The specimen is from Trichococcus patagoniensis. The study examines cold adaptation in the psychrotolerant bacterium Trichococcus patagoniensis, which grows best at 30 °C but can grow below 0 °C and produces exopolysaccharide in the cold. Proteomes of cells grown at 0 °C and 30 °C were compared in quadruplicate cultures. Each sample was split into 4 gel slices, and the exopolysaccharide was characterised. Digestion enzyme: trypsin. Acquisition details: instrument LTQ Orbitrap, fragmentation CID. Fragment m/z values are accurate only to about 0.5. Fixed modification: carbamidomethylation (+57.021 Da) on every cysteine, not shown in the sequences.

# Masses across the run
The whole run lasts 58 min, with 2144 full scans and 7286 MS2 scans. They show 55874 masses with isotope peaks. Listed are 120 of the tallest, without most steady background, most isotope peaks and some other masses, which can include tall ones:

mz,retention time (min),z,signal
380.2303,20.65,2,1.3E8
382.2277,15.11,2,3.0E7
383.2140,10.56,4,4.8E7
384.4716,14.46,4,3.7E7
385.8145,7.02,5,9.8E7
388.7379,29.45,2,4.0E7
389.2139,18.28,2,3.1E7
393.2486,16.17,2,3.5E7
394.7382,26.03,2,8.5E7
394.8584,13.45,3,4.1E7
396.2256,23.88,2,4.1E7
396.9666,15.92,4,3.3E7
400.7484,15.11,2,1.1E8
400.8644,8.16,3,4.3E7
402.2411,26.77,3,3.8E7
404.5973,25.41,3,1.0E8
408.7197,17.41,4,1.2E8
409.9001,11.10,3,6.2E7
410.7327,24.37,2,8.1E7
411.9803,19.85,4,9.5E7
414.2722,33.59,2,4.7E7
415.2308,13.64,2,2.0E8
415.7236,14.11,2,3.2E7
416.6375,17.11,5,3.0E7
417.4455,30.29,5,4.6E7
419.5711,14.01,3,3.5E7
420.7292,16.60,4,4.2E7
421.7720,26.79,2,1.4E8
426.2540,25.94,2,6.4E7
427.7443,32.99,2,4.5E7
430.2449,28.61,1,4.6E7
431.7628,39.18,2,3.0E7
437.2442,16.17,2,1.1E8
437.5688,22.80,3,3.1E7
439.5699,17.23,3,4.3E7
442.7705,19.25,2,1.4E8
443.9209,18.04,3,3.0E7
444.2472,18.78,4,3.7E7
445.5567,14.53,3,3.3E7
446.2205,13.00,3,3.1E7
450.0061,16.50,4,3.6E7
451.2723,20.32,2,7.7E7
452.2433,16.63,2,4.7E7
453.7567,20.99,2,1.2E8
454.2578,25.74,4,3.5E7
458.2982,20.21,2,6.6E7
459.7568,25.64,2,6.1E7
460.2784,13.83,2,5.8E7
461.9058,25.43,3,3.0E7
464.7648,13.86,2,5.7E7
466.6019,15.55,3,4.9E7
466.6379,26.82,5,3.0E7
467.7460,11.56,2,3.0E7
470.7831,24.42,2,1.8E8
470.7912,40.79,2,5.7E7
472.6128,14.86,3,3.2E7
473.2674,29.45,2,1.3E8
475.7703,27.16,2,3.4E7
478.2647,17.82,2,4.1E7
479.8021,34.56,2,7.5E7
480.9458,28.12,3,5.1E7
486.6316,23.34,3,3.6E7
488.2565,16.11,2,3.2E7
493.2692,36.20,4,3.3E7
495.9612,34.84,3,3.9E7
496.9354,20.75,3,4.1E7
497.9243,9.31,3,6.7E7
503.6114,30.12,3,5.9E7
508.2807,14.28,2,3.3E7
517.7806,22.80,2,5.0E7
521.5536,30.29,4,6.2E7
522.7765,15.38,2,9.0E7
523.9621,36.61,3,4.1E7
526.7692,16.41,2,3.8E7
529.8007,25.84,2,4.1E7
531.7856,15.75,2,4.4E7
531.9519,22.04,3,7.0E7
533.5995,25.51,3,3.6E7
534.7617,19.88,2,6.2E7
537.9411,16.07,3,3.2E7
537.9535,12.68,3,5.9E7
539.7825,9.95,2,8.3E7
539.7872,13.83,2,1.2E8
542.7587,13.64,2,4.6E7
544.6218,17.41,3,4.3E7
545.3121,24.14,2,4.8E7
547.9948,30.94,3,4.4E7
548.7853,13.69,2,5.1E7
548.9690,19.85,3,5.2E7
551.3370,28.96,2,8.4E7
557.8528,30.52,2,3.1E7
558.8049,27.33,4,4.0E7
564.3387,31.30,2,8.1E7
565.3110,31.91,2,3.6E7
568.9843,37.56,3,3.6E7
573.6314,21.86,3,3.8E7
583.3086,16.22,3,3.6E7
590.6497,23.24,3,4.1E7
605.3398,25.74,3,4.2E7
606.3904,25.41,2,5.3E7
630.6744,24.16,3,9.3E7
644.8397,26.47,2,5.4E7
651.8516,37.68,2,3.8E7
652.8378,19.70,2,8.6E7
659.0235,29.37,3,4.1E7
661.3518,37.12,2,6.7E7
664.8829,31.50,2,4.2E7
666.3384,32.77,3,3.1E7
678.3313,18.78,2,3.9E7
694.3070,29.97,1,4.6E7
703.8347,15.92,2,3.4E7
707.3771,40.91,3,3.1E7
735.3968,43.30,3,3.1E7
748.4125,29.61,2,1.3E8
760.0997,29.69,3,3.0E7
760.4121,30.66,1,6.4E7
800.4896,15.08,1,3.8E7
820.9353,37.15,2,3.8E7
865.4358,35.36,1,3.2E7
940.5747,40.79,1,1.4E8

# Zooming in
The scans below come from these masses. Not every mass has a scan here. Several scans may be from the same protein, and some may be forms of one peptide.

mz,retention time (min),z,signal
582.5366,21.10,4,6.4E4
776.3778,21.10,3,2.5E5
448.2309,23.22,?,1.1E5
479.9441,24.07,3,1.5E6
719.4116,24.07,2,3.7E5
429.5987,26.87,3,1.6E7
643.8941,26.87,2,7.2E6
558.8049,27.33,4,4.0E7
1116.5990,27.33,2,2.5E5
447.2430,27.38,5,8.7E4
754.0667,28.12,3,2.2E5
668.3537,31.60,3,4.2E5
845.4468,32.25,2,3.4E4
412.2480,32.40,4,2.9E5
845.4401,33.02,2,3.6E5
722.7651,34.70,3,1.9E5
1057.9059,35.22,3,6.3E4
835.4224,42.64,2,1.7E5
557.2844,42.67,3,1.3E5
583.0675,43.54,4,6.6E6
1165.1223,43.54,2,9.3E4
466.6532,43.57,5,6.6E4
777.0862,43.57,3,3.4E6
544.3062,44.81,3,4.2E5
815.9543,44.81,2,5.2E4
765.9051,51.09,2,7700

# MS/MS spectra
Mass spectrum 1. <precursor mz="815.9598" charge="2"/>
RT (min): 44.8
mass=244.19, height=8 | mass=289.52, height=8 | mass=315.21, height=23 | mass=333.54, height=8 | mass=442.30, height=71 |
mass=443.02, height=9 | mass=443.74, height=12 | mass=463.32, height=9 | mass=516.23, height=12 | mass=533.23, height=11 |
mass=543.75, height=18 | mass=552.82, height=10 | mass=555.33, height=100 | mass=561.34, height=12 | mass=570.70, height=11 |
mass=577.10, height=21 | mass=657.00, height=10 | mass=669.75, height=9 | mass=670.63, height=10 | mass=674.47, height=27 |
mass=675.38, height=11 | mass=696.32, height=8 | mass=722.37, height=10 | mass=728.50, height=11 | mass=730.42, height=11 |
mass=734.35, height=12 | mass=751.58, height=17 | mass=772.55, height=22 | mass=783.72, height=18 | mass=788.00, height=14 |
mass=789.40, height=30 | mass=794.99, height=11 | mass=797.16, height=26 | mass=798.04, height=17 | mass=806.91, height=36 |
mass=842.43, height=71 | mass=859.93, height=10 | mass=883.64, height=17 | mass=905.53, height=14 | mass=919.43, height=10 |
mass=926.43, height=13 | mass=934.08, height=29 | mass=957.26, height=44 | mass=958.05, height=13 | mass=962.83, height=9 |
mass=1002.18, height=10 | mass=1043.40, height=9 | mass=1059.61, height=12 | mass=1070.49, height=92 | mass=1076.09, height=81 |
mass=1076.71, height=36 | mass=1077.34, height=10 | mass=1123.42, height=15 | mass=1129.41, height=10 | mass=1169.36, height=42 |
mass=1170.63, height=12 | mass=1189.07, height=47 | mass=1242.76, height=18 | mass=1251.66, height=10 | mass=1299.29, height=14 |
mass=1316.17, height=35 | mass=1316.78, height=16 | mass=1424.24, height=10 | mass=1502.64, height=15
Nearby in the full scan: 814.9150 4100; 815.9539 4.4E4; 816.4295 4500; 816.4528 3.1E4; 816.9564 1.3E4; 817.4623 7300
Marked peaks:
442.30 y4
555.33 y5
842.43 y8
957.26 y9
1070.49 y10
1169.36 y11
1316.78 y12
1502.64 y13
315.21 b2
561.34 b4
674.47 b5
789.40 b6
1076.71 b9
772.55 b6-NH3
1059.61 b9-NH3
533.23 a4
806.91 precursor-H2O^2
675.38 b5 13C
Candidate: KWFVIDATDIPLGR (99%)
From: Large ribosomal subunit protein uL13 (rplM, A0A2T5IHD5)

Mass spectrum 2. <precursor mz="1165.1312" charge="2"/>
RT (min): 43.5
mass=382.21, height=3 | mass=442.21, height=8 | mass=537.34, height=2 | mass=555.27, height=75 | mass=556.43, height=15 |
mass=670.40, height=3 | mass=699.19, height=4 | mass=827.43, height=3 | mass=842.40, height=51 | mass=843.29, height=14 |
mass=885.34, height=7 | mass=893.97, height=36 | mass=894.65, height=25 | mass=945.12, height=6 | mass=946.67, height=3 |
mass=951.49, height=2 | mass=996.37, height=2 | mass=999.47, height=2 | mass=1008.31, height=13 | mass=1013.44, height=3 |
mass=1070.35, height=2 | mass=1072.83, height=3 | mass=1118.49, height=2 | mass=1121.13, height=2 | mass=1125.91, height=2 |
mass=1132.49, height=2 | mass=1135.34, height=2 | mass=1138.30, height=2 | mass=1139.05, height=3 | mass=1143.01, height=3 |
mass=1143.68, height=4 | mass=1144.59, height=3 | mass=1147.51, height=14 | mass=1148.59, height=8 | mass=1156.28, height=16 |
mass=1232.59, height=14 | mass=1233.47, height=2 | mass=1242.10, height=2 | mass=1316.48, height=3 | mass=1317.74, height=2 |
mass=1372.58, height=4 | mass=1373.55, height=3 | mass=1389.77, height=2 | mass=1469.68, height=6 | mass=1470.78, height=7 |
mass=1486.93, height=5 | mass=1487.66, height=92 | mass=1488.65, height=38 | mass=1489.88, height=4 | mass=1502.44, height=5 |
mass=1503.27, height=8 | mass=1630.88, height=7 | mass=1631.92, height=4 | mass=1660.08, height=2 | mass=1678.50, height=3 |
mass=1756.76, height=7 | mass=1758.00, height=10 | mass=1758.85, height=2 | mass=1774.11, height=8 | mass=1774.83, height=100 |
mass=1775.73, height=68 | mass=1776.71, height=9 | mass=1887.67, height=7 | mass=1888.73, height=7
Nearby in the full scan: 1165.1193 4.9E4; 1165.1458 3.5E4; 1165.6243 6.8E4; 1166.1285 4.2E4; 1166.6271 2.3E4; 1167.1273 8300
Relative to scan 1, the neutral mass is about 698.34 Da heavier. Recurring here: that scan's y4, y5 and y8. Shifted by that mass: that scan's b2 to 1013.44 (b8 here), b5 to 1372.58 (b11 here), b6 to 1487.66 (b12 here), b9 to 1774.83 (b15 here).
Marked peaks:
442.21 y4
555.27 y5
670.40 y6
842.40 y8
1630.88 y14
893.97 y15^2
951.49 y16^2
1008.31 y17^2
699.19 b6
827.43 b7
1013.44 b8
1372.58 b11
1487.66 b12
1774.83 b15
537.34 y5-H2O
996.37 b8-NH3
1469.68 b12-H2O
1470.78 b12-NH3
1756.76 b15-H2O
1132.49 a9
1156.28 precursor-H2O^2
556.43 y5 13C
843.29 y8 13C
1373.55 b11 13C
1488.65 b12 13C
1631.92 y14 13C
1775.73 b15 13C
Candidate: ANEIDRKWFVIDATDIPLGR (99%)
From: Large ribosomal subunit protein uL13 (rplM, A0A2T5IHD5)

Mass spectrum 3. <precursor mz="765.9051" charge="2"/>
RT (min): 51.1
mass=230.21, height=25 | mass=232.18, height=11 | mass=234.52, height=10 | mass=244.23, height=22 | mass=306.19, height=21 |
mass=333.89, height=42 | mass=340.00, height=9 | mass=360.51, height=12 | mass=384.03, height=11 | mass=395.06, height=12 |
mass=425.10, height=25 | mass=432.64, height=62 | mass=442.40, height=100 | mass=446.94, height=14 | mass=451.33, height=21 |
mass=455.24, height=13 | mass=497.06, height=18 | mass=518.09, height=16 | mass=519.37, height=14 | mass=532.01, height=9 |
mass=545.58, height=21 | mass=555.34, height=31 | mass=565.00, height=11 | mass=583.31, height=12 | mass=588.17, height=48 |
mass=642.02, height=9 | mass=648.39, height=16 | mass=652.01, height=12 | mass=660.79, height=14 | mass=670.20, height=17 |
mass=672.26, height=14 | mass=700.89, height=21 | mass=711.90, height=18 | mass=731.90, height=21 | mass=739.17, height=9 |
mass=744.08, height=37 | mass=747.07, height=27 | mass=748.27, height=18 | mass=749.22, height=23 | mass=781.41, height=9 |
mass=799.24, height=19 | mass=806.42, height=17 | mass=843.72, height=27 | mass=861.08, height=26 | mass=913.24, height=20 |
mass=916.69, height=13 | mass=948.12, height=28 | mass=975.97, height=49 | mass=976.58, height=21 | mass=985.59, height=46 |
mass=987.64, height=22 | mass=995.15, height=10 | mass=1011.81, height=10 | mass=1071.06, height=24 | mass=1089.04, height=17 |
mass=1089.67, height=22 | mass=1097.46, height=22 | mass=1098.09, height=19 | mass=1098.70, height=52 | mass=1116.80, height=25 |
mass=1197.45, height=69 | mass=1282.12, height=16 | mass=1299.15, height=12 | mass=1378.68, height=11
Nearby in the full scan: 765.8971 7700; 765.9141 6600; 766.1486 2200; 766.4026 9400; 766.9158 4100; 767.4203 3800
Relative to scan 1, the neutral mass is about 100.11 Da lighter. Recurring here: scan 1's y4 and y5. Shifted by that mass: scan 1's b9 to 976.58 (b8 here).
Marked peaks:
232.18 y2
442.40 y4
555.34 y5
670.20 y6
799.24 y7
985.59 y9
1098.70 y10
1197.45 y11
333.89 b2
976.58 b8
1089.67 b9
781.41 y7-H2O
306.19 a2
Candidate: WFVIDAT(+27.99)DIPLGR (90%)
From: Large ribosomal subunit protein uL13 (rplM, A0A2T5IHD5)

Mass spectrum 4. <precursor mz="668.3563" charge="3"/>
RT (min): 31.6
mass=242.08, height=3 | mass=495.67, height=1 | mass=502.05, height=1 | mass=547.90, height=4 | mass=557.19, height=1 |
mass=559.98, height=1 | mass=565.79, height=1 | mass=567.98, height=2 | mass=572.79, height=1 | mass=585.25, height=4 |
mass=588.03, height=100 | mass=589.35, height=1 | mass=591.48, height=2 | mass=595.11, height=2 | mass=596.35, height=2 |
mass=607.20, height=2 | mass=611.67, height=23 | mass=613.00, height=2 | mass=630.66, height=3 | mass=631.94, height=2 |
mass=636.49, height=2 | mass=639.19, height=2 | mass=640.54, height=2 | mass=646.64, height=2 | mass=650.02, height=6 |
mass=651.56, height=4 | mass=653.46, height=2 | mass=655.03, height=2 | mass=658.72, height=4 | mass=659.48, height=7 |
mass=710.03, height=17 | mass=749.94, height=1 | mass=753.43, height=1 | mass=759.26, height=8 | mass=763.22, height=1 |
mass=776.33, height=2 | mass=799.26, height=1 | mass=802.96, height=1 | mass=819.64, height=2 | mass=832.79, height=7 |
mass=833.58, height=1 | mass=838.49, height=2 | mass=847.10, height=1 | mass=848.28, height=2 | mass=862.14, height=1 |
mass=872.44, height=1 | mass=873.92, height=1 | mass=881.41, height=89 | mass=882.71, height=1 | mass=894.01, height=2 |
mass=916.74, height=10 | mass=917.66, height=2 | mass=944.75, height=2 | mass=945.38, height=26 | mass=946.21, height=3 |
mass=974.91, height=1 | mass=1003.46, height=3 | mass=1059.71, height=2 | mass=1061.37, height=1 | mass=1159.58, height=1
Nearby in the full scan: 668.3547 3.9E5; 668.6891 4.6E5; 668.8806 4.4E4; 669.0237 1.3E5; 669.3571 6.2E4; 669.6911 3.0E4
Marked peaks:
1003.46 y9
659.48 y13^2
710.03 y14^2
759.26 y15^2
832.79 y16^2
881.41 y17^2
588.03 y17^3
916.74 y18^2
611.67 y18^3
945.38 y19^2
242.08 b3
585.25 b6
Candidate: IGAPFVTGASVEGT(+27.99)VEKQGK (75%); IGAPFVTGAS(+27.99)VEGTVEKQGK (10%)
From: Large ribosomal subunit protein bL21 (rplU, A0A2T5IR67)

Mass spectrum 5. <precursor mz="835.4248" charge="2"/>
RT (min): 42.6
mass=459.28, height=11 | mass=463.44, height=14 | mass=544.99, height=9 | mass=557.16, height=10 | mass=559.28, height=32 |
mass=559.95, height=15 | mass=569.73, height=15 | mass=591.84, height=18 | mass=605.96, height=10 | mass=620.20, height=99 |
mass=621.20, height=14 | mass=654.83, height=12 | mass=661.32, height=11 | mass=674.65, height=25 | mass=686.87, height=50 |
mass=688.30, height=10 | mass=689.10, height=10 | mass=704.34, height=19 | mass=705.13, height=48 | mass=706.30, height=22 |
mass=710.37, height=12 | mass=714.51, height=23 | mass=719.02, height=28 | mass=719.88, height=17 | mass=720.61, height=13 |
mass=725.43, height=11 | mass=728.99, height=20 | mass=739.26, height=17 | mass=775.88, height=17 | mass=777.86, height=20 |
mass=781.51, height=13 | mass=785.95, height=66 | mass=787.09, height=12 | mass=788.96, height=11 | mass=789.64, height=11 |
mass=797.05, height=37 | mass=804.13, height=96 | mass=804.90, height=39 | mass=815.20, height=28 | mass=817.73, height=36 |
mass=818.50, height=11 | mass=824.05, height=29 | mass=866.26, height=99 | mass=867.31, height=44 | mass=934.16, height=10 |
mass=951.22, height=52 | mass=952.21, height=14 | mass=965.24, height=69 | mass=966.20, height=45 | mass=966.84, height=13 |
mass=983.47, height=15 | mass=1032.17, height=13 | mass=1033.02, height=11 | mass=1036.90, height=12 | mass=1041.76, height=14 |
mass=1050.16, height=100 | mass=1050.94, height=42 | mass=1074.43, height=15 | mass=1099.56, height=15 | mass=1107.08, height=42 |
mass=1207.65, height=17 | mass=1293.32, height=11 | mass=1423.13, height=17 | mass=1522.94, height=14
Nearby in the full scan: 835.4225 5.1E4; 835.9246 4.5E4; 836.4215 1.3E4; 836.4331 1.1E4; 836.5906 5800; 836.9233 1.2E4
Marked peaks:
620.20 y6
719.02 y7
866.26 y8
965.24 y9
785.95 y14^2
591.84 b5
705.13 b6
804.13 b7
951.22 b8
1050.16 b9
1293.32 b12
544.99 y5-H2O
1032.17 b9-H2O
621.20 y6 13C
706.30 b6 13C
867.31 y8 13C
952.21 b8 13C
966.20 y9 13C
1033.02 b9-H2O 13C
Candidate: VTFDEIVFVGGEETK (99%)
From: Large ribosomal subunit protein bL21 (rplU, A0A2T5IR67)

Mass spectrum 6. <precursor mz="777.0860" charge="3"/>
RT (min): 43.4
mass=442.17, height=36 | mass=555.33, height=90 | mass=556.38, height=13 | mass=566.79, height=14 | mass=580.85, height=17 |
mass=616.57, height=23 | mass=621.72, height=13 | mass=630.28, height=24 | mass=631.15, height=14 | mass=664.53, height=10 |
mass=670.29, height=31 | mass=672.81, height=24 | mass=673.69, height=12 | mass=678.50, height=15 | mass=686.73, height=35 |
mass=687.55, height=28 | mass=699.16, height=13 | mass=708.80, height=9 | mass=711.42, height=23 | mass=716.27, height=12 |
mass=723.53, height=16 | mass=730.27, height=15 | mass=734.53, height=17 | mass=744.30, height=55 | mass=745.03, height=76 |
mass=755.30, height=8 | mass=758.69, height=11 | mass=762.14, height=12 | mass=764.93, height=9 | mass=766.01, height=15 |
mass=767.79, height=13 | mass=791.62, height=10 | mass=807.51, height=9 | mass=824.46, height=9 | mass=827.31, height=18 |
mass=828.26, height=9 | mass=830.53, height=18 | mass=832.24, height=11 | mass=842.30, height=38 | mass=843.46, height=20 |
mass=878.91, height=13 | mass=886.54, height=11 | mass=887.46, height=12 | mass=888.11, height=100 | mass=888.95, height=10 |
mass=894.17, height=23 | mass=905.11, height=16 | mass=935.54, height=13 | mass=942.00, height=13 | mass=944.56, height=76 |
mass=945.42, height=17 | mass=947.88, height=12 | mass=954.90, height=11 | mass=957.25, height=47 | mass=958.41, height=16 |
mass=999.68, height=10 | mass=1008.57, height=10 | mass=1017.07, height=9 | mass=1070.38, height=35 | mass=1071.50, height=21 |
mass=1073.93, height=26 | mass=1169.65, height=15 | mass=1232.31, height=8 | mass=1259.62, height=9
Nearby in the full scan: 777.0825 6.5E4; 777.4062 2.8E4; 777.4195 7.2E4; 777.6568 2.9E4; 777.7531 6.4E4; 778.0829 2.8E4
The same neutral mass as scan 2, at another charge and at about the same time. The peaks in common include that scan's b6, b7, y4, y5, y6, y8 and y15^2.
Marked peaks:
442.17 y4
555.33 y5
670.29 y6
842.30 y8
957.25 y9
1070.38 y10
1169.65 y11
894.17 y15^2
699.16 b6
827.31 b7
580.85 b9^2
1259.62 b10
686.73 b11^2
744.30 b12^2
830.53 b14^2
888.11 b15^2
944.56 b16^2
935.54 b16-H2O^2
630.28 b10^2 or b16^3
556.38 y5 13C
828.26 b7 13C
843.46 y8 13C
958.41 y9 13C
1071.50 y10 13C
Candidate: ANEIDRKWFVIDATDIPLGR (99%)
From: Large ribosomal subunit protein uL13 (rplM, A0A2T5IHD5)

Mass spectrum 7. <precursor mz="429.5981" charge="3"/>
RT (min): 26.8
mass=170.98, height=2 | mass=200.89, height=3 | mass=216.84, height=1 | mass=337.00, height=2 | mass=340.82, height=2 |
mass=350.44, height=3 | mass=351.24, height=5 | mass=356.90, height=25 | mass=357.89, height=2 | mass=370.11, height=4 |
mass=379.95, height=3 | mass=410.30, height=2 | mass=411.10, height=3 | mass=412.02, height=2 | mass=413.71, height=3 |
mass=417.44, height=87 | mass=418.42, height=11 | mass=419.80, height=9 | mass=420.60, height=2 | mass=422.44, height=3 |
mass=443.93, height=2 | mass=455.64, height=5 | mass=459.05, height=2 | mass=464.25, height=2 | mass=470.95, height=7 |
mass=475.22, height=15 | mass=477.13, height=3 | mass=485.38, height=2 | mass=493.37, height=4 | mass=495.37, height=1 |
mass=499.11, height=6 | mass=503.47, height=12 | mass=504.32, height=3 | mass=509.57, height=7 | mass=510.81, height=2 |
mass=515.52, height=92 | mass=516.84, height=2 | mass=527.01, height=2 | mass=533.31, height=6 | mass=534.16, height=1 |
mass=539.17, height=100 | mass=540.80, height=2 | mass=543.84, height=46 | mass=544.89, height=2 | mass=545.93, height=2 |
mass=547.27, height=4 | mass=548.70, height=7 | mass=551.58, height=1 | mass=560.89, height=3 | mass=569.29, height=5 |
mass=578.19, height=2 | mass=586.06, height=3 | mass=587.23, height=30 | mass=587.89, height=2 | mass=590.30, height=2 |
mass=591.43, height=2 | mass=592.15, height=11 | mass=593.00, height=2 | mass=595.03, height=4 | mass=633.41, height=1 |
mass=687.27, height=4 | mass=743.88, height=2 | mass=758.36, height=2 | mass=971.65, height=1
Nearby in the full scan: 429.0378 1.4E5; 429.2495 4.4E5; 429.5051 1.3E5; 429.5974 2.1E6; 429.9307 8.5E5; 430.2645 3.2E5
Marked peaks:
379.95 y7^2
493.37 y9^2
543.84 y10^2
587.23 y11^2
351.24 b7^2
356.90 y10-H2O^3
Candidate: LSTQVATILRGK (90%)
From: Large ribosomal subunit protein uL13 (rplM, A0A2T5IHD5)

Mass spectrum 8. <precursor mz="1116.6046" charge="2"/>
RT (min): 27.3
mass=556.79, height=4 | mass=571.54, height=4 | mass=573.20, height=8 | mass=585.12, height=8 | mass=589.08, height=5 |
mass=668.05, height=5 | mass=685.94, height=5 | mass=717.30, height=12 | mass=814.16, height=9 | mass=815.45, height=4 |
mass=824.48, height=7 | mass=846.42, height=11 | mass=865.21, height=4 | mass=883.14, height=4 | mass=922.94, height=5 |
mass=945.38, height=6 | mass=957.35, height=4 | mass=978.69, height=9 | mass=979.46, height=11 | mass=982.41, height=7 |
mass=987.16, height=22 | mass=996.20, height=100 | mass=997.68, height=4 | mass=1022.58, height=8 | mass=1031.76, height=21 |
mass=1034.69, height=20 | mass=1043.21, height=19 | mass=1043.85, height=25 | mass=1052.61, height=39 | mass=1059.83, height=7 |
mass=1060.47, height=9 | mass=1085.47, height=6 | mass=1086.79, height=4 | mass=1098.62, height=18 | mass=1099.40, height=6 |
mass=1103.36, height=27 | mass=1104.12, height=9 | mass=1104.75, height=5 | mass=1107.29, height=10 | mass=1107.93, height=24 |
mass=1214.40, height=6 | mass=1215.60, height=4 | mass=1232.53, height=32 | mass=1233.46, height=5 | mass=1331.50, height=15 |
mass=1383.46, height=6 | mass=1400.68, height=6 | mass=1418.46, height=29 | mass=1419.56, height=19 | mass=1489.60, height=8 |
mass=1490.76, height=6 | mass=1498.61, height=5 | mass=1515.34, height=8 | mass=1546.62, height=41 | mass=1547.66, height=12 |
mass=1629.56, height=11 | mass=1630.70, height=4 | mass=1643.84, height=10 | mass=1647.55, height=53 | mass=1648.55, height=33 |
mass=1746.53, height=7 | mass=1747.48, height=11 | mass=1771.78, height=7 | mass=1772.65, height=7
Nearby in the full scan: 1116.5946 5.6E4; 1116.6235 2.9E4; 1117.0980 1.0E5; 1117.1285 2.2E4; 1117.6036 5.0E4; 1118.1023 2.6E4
Marked peaks:
589.08 y5
717.30 y6
846.42 y7
945.38 y8
1103.36 y10
1232.53 y11
1331.50 y12
1418.46 y13
1489.60 y14
1546.62 y15
1647.55 y16
824.48 y16^2
996.20 y19^2
1031.76 y20^2
1059.83 y21^2
585.12 b6
814.16 b9
1643.84 b17
1771.78 b18
1085.47 y10-H2O
1214.40 y11-H2O
1400.68 y13-H2O
1629.56 y16-H2O
1022.58 y20-H2O^2
668.05 b7-H2O
883.14 b10-H2O
982.41 b11-H2O
1107.29 precursor-H2O^2
1233.46 y11 13C
1419.56 y13 13C
1490.76 y14 13C
1547.66 y15 13C
1648.55 y16 13C
1772.65 b18 13C
Candidate: IGAPFVTGASVEGTVEKQGKEK (99%)
From: Large ribosomal subunit protein bL21 (rplU, A0A2T5IR67)

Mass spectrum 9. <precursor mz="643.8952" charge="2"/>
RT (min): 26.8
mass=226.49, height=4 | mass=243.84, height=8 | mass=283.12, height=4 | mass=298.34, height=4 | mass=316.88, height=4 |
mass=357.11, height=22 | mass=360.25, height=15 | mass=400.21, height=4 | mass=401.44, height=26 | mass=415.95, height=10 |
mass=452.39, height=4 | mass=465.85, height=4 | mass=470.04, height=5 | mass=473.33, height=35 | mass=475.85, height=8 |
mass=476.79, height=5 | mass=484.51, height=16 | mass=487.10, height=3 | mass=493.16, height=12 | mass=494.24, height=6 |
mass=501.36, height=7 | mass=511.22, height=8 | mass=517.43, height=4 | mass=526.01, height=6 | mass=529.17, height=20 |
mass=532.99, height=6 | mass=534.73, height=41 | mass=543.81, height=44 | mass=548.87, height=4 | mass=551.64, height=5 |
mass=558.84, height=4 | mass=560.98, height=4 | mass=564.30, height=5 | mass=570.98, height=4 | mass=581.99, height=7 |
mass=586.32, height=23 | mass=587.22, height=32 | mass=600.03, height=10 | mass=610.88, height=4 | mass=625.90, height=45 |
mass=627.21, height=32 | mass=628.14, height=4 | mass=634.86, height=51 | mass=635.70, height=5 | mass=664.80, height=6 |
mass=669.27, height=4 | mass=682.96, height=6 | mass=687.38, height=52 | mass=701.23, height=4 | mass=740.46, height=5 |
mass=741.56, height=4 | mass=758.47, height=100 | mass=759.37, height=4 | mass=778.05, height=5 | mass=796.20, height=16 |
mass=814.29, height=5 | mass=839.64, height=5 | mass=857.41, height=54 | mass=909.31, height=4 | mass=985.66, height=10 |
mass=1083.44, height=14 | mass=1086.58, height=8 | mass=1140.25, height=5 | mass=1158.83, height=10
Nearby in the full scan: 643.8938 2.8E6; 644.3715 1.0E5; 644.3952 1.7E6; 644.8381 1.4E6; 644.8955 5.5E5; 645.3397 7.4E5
Same neutral mass as scan 7, at another charge and at about the same time. Shared peaks include that scan's y9^2, y10^2 and y11^2.
Marked peaks:
360.25 y3
473.33 y4
586.32 y5
687.38 y6
758.47 y7
857.41 y8
985.66 y9
493.16 y9^2
1086.58 y10
543.81 y10^2
587.22 y11^2
529.17 b5
600.03 b6
701.23 b7
814.29 b8
1083.44 b10
669.27 y6-H2O
740.46 y7-H2O
484.51 y9-H2O^2
511.22 b5-H2O
796.20 b8-H2O
501.36 a5
634.86 precursor-H2O^2
759.37 y7 13C
Candidate: LSTQVATILRGK (99%)
From: Large ribosomal subunit protein uL13 (rplM, A0A2T5IHD5)

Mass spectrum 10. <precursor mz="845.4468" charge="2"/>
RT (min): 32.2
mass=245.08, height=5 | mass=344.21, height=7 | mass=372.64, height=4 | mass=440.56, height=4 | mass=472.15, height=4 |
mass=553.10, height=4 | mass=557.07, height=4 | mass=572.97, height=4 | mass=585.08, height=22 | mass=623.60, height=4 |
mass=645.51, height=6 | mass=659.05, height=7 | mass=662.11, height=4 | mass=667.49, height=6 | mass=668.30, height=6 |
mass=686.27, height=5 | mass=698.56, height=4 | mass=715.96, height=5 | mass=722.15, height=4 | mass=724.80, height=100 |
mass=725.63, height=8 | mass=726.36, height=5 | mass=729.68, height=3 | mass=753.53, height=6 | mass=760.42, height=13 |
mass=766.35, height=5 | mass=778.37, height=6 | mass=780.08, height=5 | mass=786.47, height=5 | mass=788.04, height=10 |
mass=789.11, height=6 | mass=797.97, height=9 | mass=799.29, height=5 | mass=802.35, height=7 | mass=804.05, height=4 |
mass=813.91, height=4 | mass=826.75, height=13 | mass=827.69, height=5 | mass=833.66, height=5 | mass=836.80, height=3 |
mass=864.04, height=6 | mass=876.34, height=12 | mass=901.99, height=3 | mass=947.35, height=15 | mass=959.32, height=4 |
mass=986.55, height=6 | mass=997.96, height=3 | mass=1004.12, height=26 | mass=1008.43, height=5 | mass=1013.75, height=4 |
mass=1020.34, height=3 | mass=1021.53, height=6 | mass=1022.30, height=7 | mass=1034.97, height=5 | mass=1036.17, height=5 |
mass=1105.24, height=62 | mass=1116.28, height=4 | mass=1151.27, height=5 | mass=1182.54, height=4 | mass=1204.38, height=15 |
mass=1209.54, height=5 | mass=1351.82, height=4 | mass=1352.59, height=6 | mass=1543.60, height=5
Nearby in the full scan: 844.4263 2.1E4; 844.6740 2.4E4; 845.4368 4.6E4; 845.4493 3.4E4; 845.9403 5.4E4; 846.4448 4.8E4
Compared with scan 8, the neutral mass is about 542.32 Da lighter. Shared peaks include that scan's b6. Moved by the same mass, divided by the ion's charge: that scan's y13 to 876.34 (y8 here), y14 to 947.35 (y9 here), y15 to 1004.12 (y10 here), y16 to 1105.24 (y11 here), y16^2 to 553.10 (y11^2 here).
Marked peaks:
662.11 y6
876.34 y8
947.35 y9
1004.12 y10
1105.24 y11
553.10 y11^2
1204.38 y12
724.80 y14^2
760.42 y15^2
585.08 b6
686.27 b7
1543.60 b16
668.30 b7-H2O
557.07 a6
Candidate: IGAPFVTGAS(+27.99)VEGTVEK (65%); IGAPFVTGASVEGT(+27.99)VEK (20%)
From: Large ribosomal subunit protein bL21 (rplU, A0A2T5IR67)

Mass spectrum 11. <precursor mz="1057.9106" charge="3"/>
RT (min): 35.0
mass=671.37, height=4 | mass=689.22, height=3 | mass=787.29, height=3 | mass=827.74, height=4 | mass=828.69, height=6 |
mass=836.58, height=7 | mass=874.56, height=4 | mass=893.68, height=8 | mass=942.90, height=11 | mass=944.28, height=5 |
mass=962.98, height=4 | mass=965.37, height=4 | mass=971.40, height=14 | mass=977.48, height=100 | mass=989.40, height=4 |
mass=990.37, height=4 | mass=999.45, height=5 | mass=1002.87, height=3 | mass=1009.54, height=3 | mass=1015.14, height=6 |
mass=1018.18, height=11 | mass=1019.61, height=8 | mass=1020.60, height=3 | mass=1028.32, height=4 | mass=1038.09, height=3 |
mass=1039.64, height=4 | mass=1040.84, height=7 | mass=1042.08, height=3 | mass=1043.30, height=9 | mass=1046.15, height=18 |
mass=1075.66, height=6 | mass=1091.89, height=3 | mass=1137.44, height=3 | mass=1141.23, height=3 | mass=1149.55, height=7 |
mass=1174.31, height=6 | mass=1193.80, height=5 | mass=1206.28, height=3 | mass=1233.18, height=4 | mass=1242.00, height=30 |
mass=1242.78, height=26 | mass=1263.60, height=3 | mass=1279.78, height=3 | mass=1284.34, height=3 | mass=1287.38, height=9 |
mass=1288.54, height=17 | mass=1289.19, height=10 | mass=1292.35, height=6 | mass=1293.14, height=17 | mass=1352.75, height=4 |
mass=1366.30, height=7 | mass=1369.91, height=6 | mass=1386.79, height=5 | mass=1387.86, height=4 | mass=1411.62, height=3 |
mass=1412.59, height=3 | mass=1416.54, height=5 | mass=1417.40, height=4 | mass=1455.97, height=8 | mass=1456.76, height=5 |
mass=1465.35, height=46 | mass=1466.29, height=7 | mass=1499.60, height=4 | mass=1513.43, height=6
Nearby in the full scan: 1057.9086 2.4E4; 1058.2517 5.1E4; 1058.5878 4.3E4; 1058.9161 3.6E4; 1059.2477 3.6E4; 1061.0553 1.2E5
Marked peaks:
874.56 y8
1386.79 y13
1018.18 y19^2
1075.66 y20^2
1193.80 y22^2
1242.00 y23^2
1293.14 y24^2
1366.30 y25^2
1465.35 y27^2
977.48 y27^3
689.22 b6
1137.44 b10
893.68 b16^2
942.90 b17^2
1149.55 b21^2
1513.43 b28^2
671.37 b6-H2O
971.40 y27-H2O^3 or y9-H2O
1387.86 y13 13C
Candidate: NKPTFTPHVDTGDYVIVINADKVTLTGKK (99%)
From: Large ribosomal subunit protein uL13 (rplM, A0A2T5IHD5)

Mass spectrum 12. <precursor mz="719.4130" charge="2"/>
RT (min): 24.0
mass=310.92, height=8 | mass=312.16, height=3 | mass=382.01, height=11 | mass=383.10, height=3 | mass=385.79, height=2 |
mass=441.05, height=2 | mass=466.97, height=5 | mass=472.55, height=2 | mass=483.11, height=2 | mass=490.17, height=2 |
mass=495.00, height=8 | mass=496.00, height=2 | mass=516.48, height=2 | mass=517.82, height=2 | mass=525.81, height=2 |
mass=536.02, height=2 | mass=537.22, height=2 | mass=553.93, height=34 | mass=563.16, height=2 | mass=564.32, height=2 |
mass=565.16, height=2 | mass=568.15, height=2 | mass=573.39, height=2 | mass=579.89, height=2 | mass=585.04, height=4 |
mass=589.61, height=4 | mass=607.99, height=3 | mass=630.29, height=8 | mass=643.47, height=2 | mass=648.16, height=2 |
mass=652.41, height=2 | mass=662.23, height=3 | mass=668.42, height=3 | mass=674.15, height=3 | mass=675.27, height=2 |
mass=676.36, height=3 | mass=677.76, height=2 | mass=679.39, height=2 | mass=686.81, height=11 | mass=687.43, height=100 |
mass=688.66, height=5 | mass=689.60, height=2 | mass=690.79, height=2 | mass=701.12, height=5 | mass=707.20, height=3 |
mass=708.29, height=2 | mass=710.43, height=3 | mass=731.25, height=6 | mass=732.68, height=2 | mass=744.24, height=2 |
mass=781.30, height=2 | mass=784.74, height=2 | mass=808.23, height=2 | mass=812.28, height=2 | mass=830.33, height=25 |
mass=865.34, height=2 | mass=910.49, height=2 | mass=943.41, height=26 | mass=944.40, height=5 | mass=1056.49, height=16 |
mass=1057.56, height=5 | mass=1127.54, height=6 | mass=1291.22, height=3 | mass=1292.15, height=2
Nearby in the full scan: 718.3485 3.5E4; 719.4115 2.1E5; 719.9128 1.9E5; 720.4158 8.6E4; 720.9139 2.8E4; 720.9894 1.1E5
Marked peaks:
573.39 y5
630.29 y6
731.25 y7
830.33 y8
943.41 y9
1056.49 y10
1127.54 y11
564.32 y11^2
310.92 b2
382.01 b3
495.00 b4
707.20 b6
808.23 b7
589.61 b11^2
466.97 a4
710.43 precursor-H2O^2
383.10 b3 13C
496.00 b4 13C
944.40 y9 13C
1057.56 y10 13C
Candidate: M(+15.99)YAIIVTGGKQLK (99%)
From: Large ribosomal subunit protein bL21 (rplU, A0A2T5IR67)

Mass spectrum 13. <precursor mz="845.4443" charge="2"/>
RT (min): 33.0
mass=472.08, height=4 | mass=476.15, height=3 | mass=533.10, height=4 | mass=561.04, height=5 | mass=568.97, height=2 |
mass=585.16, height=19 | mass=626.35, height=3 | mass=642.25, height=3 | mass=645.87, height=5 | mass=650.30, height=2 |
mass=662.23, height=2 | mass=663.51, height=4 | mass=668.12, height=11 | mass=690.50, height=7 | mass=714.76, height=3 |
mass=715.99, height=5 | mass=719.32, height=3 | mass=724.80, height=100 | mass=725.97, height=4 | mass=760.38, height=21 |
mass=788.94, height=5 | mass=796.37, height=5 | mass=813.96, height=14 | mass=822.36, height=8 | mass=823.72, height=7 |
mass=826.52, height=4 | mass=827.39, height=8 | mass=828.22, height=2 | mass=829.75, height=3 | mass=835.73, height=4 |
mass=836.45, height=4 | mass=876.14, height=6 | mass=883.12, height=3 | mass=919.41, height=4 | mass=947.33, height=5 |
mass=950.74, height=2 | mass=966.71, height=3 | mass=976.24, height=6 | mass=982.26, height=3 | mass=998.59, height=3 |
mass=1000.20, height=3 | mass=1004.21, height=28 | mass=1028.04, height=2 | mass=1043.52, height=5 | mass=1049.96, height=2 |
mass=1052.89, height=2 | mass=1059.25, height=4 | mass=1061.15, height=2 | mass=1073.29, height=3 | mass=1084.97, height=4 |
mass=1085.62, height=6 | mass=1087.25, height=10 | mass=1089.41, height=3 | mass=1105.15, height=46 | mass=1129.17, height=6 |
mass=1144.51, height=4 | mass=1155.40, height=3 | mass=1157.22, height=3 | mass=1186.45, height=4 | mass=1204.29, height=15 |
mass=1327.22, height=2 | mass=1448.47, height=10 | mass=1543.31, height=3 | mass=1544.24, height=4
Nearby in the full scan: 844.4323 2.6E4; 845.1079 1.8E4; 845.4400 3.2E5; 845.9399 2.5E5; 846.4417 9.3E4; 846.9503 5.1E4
Relative to scan 8, this peptide measures about 542.32 Da lighter. Recurring here: scan 8's b6 and b9. Shifted by that mass: that scan's y10 to 561.04 (y5 here), y13 to 876.14 (y8 here), y14 to 947.33 (y9 here), y15 to 1004.21 (y10 here), y16 to 1105.15 (y11 here).
Marked peaks:
561.04 y5
876.14 y8
947.33 y9
1004.21 y10
1105.15 y11
1204.29 y12
1448.47 y14
724.80 y14^2
760.38 y15^2
585.16 b6
813.96 b9
1000.20 b11
1087.25 y11-H2O
668.12 b7-H2O
883.12 b10-H2O
982.26 b11-H2O
Candidate: IGAPFVTGASVEGT(+27.99)VEK (55%); IGAPFVTGAS(+27.99)VEGTVEK (25%)
From: Large ribosomal subunit protein bL21 (rplU, A0A2T5IR67), if the peptide is right

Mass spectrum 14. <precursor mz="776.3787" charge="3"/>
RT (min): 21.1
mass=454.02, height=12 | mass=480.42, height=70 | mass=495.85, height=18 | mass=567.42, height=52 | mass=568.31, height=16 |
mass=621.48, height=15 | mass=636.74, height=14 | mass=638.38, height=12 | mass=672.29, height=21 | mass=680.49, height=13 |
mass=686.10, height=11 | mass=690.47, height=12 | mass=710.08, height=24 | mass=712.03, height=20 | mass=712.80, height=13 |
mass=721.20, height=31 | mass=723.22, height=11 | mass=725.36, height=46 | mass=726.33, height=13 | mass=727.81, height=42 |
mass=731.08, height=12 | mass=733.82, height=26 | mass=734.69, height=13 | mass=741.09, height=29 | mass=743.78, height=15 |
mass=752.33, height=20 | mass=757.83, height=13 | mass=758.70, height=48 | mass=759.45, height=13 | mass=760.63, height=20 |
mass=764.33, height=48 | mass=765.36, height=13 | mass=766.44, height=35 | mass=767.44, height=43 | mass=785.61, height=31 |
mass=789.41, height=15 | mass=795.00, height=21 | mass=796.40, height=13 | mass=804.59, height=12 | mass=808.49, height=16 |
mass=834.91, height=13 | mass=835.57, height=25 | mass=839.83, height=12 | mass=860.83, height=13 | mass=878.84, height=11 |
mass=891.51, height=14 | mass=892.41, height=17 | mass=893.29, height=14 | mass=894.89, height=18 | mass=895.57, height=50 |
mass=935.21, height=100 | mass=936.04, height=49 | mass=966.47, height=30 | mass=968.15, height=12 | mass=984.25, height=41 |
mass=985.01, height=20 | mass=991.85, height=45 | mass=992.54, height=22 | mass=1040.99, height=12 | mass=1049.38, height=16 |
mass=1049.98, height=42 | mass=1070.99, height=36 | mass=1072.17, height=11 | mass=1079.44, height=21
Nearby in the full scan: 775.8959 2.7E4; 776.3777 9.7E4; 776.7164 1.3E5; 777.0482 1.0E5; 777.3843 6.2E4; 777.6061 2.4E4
Marked peaks:
789.41 y7
621.48 y11^2
721.20 y13^2
785.61 y14^2
834.91 y15^2
991.85 y18^2
1049.98 y19^2
984.25 b19^2
Candidate: AGTDLSNVQVTHDEASNQVSVR (99%)
From: Uncharacterized protein DUF4230 (C8U37_11810, A0A2T5IEH3)

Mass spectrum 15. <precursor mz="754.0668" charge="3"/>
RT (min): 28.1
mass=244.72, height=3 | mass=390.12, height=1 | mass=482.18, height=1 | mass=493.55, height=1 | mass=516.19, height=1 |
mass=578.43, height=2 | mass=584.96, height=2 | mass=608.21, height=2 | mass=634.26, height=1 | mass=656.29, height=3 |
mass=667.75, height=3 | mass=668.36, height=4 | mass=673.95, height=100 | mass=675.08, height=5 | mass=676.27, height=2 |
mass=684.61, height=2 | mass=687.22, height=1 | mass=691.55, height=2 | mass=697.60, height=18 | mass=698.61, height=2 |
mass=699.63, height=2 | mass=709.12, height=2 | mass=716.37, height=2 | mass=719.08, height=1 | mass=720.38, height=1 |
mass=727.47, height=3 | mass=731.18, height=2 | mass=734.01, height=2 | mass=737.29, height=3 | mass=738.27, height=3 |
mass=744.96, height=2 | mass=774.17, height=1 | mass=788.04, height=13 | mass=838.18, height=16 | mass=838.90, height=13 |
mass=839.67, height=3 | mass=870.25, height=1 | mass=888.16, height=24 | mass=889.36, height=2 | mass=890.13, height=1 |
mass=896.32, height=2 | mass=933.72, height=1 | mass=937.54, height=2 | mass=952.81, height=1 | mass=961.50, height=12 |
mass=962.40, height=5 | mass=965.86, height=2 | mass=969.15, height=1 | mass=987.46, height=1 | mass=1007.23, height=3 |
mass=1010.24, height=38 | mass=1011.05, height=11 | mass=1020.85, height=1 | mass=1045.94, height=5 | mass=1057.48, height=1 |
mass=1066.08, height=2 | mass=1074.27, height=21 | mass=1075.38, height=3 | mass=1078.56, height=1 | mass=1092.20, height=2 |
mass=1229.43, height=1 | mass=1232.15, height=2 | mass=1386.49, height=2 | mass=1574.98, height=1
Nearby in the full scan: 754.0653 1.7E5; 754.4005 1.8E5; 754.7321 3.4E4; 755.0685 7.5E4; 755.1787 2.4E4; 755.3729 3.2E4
Relative to scan 8, the neutral mass is about 27.98 Da heavier. Moved by the same mass, divided by the ion's charge: scan 8's y16^2 to 838.18, y19^2 to 1010.24, y20^2 to 1045.94, y21^2 to 1074.27.
Marked peaks:
788.04 y15^2
838.18 y16^2
888.16 y17^2
961.50 y18^2
1010.24 y19^2
673.95 y19^3
1045.94 y20^2
697.60 y20^3
1074.27 y21^2
668.36 b7-H2O
Candidate: IGAPFVTGAS(+27.99)VEGTVEKQGKEK (70%); IGAPFVTGASVEGT(+27.99)VEKQGKEK (5%)
From: Large ribosomal subunit protein bL21 (rplU, A0A2T5IR67), if the peptide is right

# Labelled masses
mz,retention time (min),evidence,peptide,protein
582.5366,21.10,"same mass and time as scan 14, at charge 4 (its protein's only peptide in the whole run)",AGTDLSNVQVTHDEASNQVSVR,Uncharacterized protein DUF4230 (A0A2T5IEH3) (rests on one peptide)
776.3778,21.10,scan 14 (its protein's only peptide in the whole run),AGTDLSNVQVTHDEASNQVSVR,Uncharacterized protein DUF4230 (A0A2T5IEH3) (rests on one peptide)
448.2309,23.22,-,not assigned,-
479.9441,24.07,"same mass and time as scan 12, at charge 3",M(+15.99)YAIIVTGGKQLK,rplU
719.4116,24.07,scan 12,M(+15.99)YAIIVTGGKQLK,rplU
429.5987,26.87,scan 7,LSTQVATILRGK,rplM
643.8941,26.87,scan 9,LSTQVATILRGK,rplM
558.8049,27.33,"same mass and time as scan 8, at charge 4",IGAPFVTGASVEGTVEKQGKEK,rplU
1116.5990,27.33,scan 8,IGAPFVTGASVEGTVEKQGKEK,rplU
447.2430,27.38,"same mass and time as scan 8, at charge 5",IGAPFVTGASVEGTVEKQGKEK,rplU
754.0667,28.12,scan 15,IGAPFVTGAS(+27.99)VEGTVEKQGKEK (uncertain),"rplU, if the peptide is right"
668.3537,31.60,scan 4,IGAPFVTGASVEGT(+27.99)VEKQGK (site uncertain),rplU
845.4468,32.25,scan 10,IGAPFVTGAS(+27.99)VEGTVEK (site uncertain),rplU
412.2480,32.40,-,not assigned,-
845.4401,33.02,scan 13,IGAPFVTGASVEGT(+27.99)VEK (uncertain),"rplU, if the peptide is right"
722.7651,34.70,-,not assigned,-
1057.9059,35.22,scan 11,NKPTFTPHVDTGDYVIVINADKVTLTGKK,rplM
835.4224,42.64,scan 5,VTFDEIVFVGGEETK,rplU
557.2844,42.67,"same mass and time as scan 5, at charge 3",VTFDEIVFVGGEETK,rplU
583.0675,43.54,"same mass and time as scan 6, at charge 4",ANEIDRKWFVIDATDIPLGR,rplM
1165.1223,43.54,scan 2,ANEIDRKWFVIDATDIPLGR,rplM
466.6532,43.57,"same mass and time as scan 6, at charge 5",ANEIDRKWFVIDATDIPLGR,rplM
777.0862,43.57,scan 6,ANEIDRKWFVIDATDIPLGR,rplM
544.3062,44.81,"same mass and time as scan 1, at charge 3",KWFVIDATDIPLGR,rplM
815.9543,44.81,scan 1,KWFVIDATDIPLGR,rplM
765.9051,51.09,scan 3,WFVIDAT(+27.99)DIPLGR,rplM

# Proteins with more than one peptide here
- Scans 1, 2, 3, 6, 7, 9 and 11: 5 peptides of Large ribosomal subunit protein uL13 (rplM, A0A2T5IHD5). These scans cover residues 9-69 of its 147 residues.
- Scans 4, 5, 8, 10 and 12: 5 peptides of Large ribosomal subunit protein bL21 (rplU, A0A2T5IR67). These scans cover residues 1-13 and 33-69 of its 102 residues. Scans 13 and 15 may belong here too.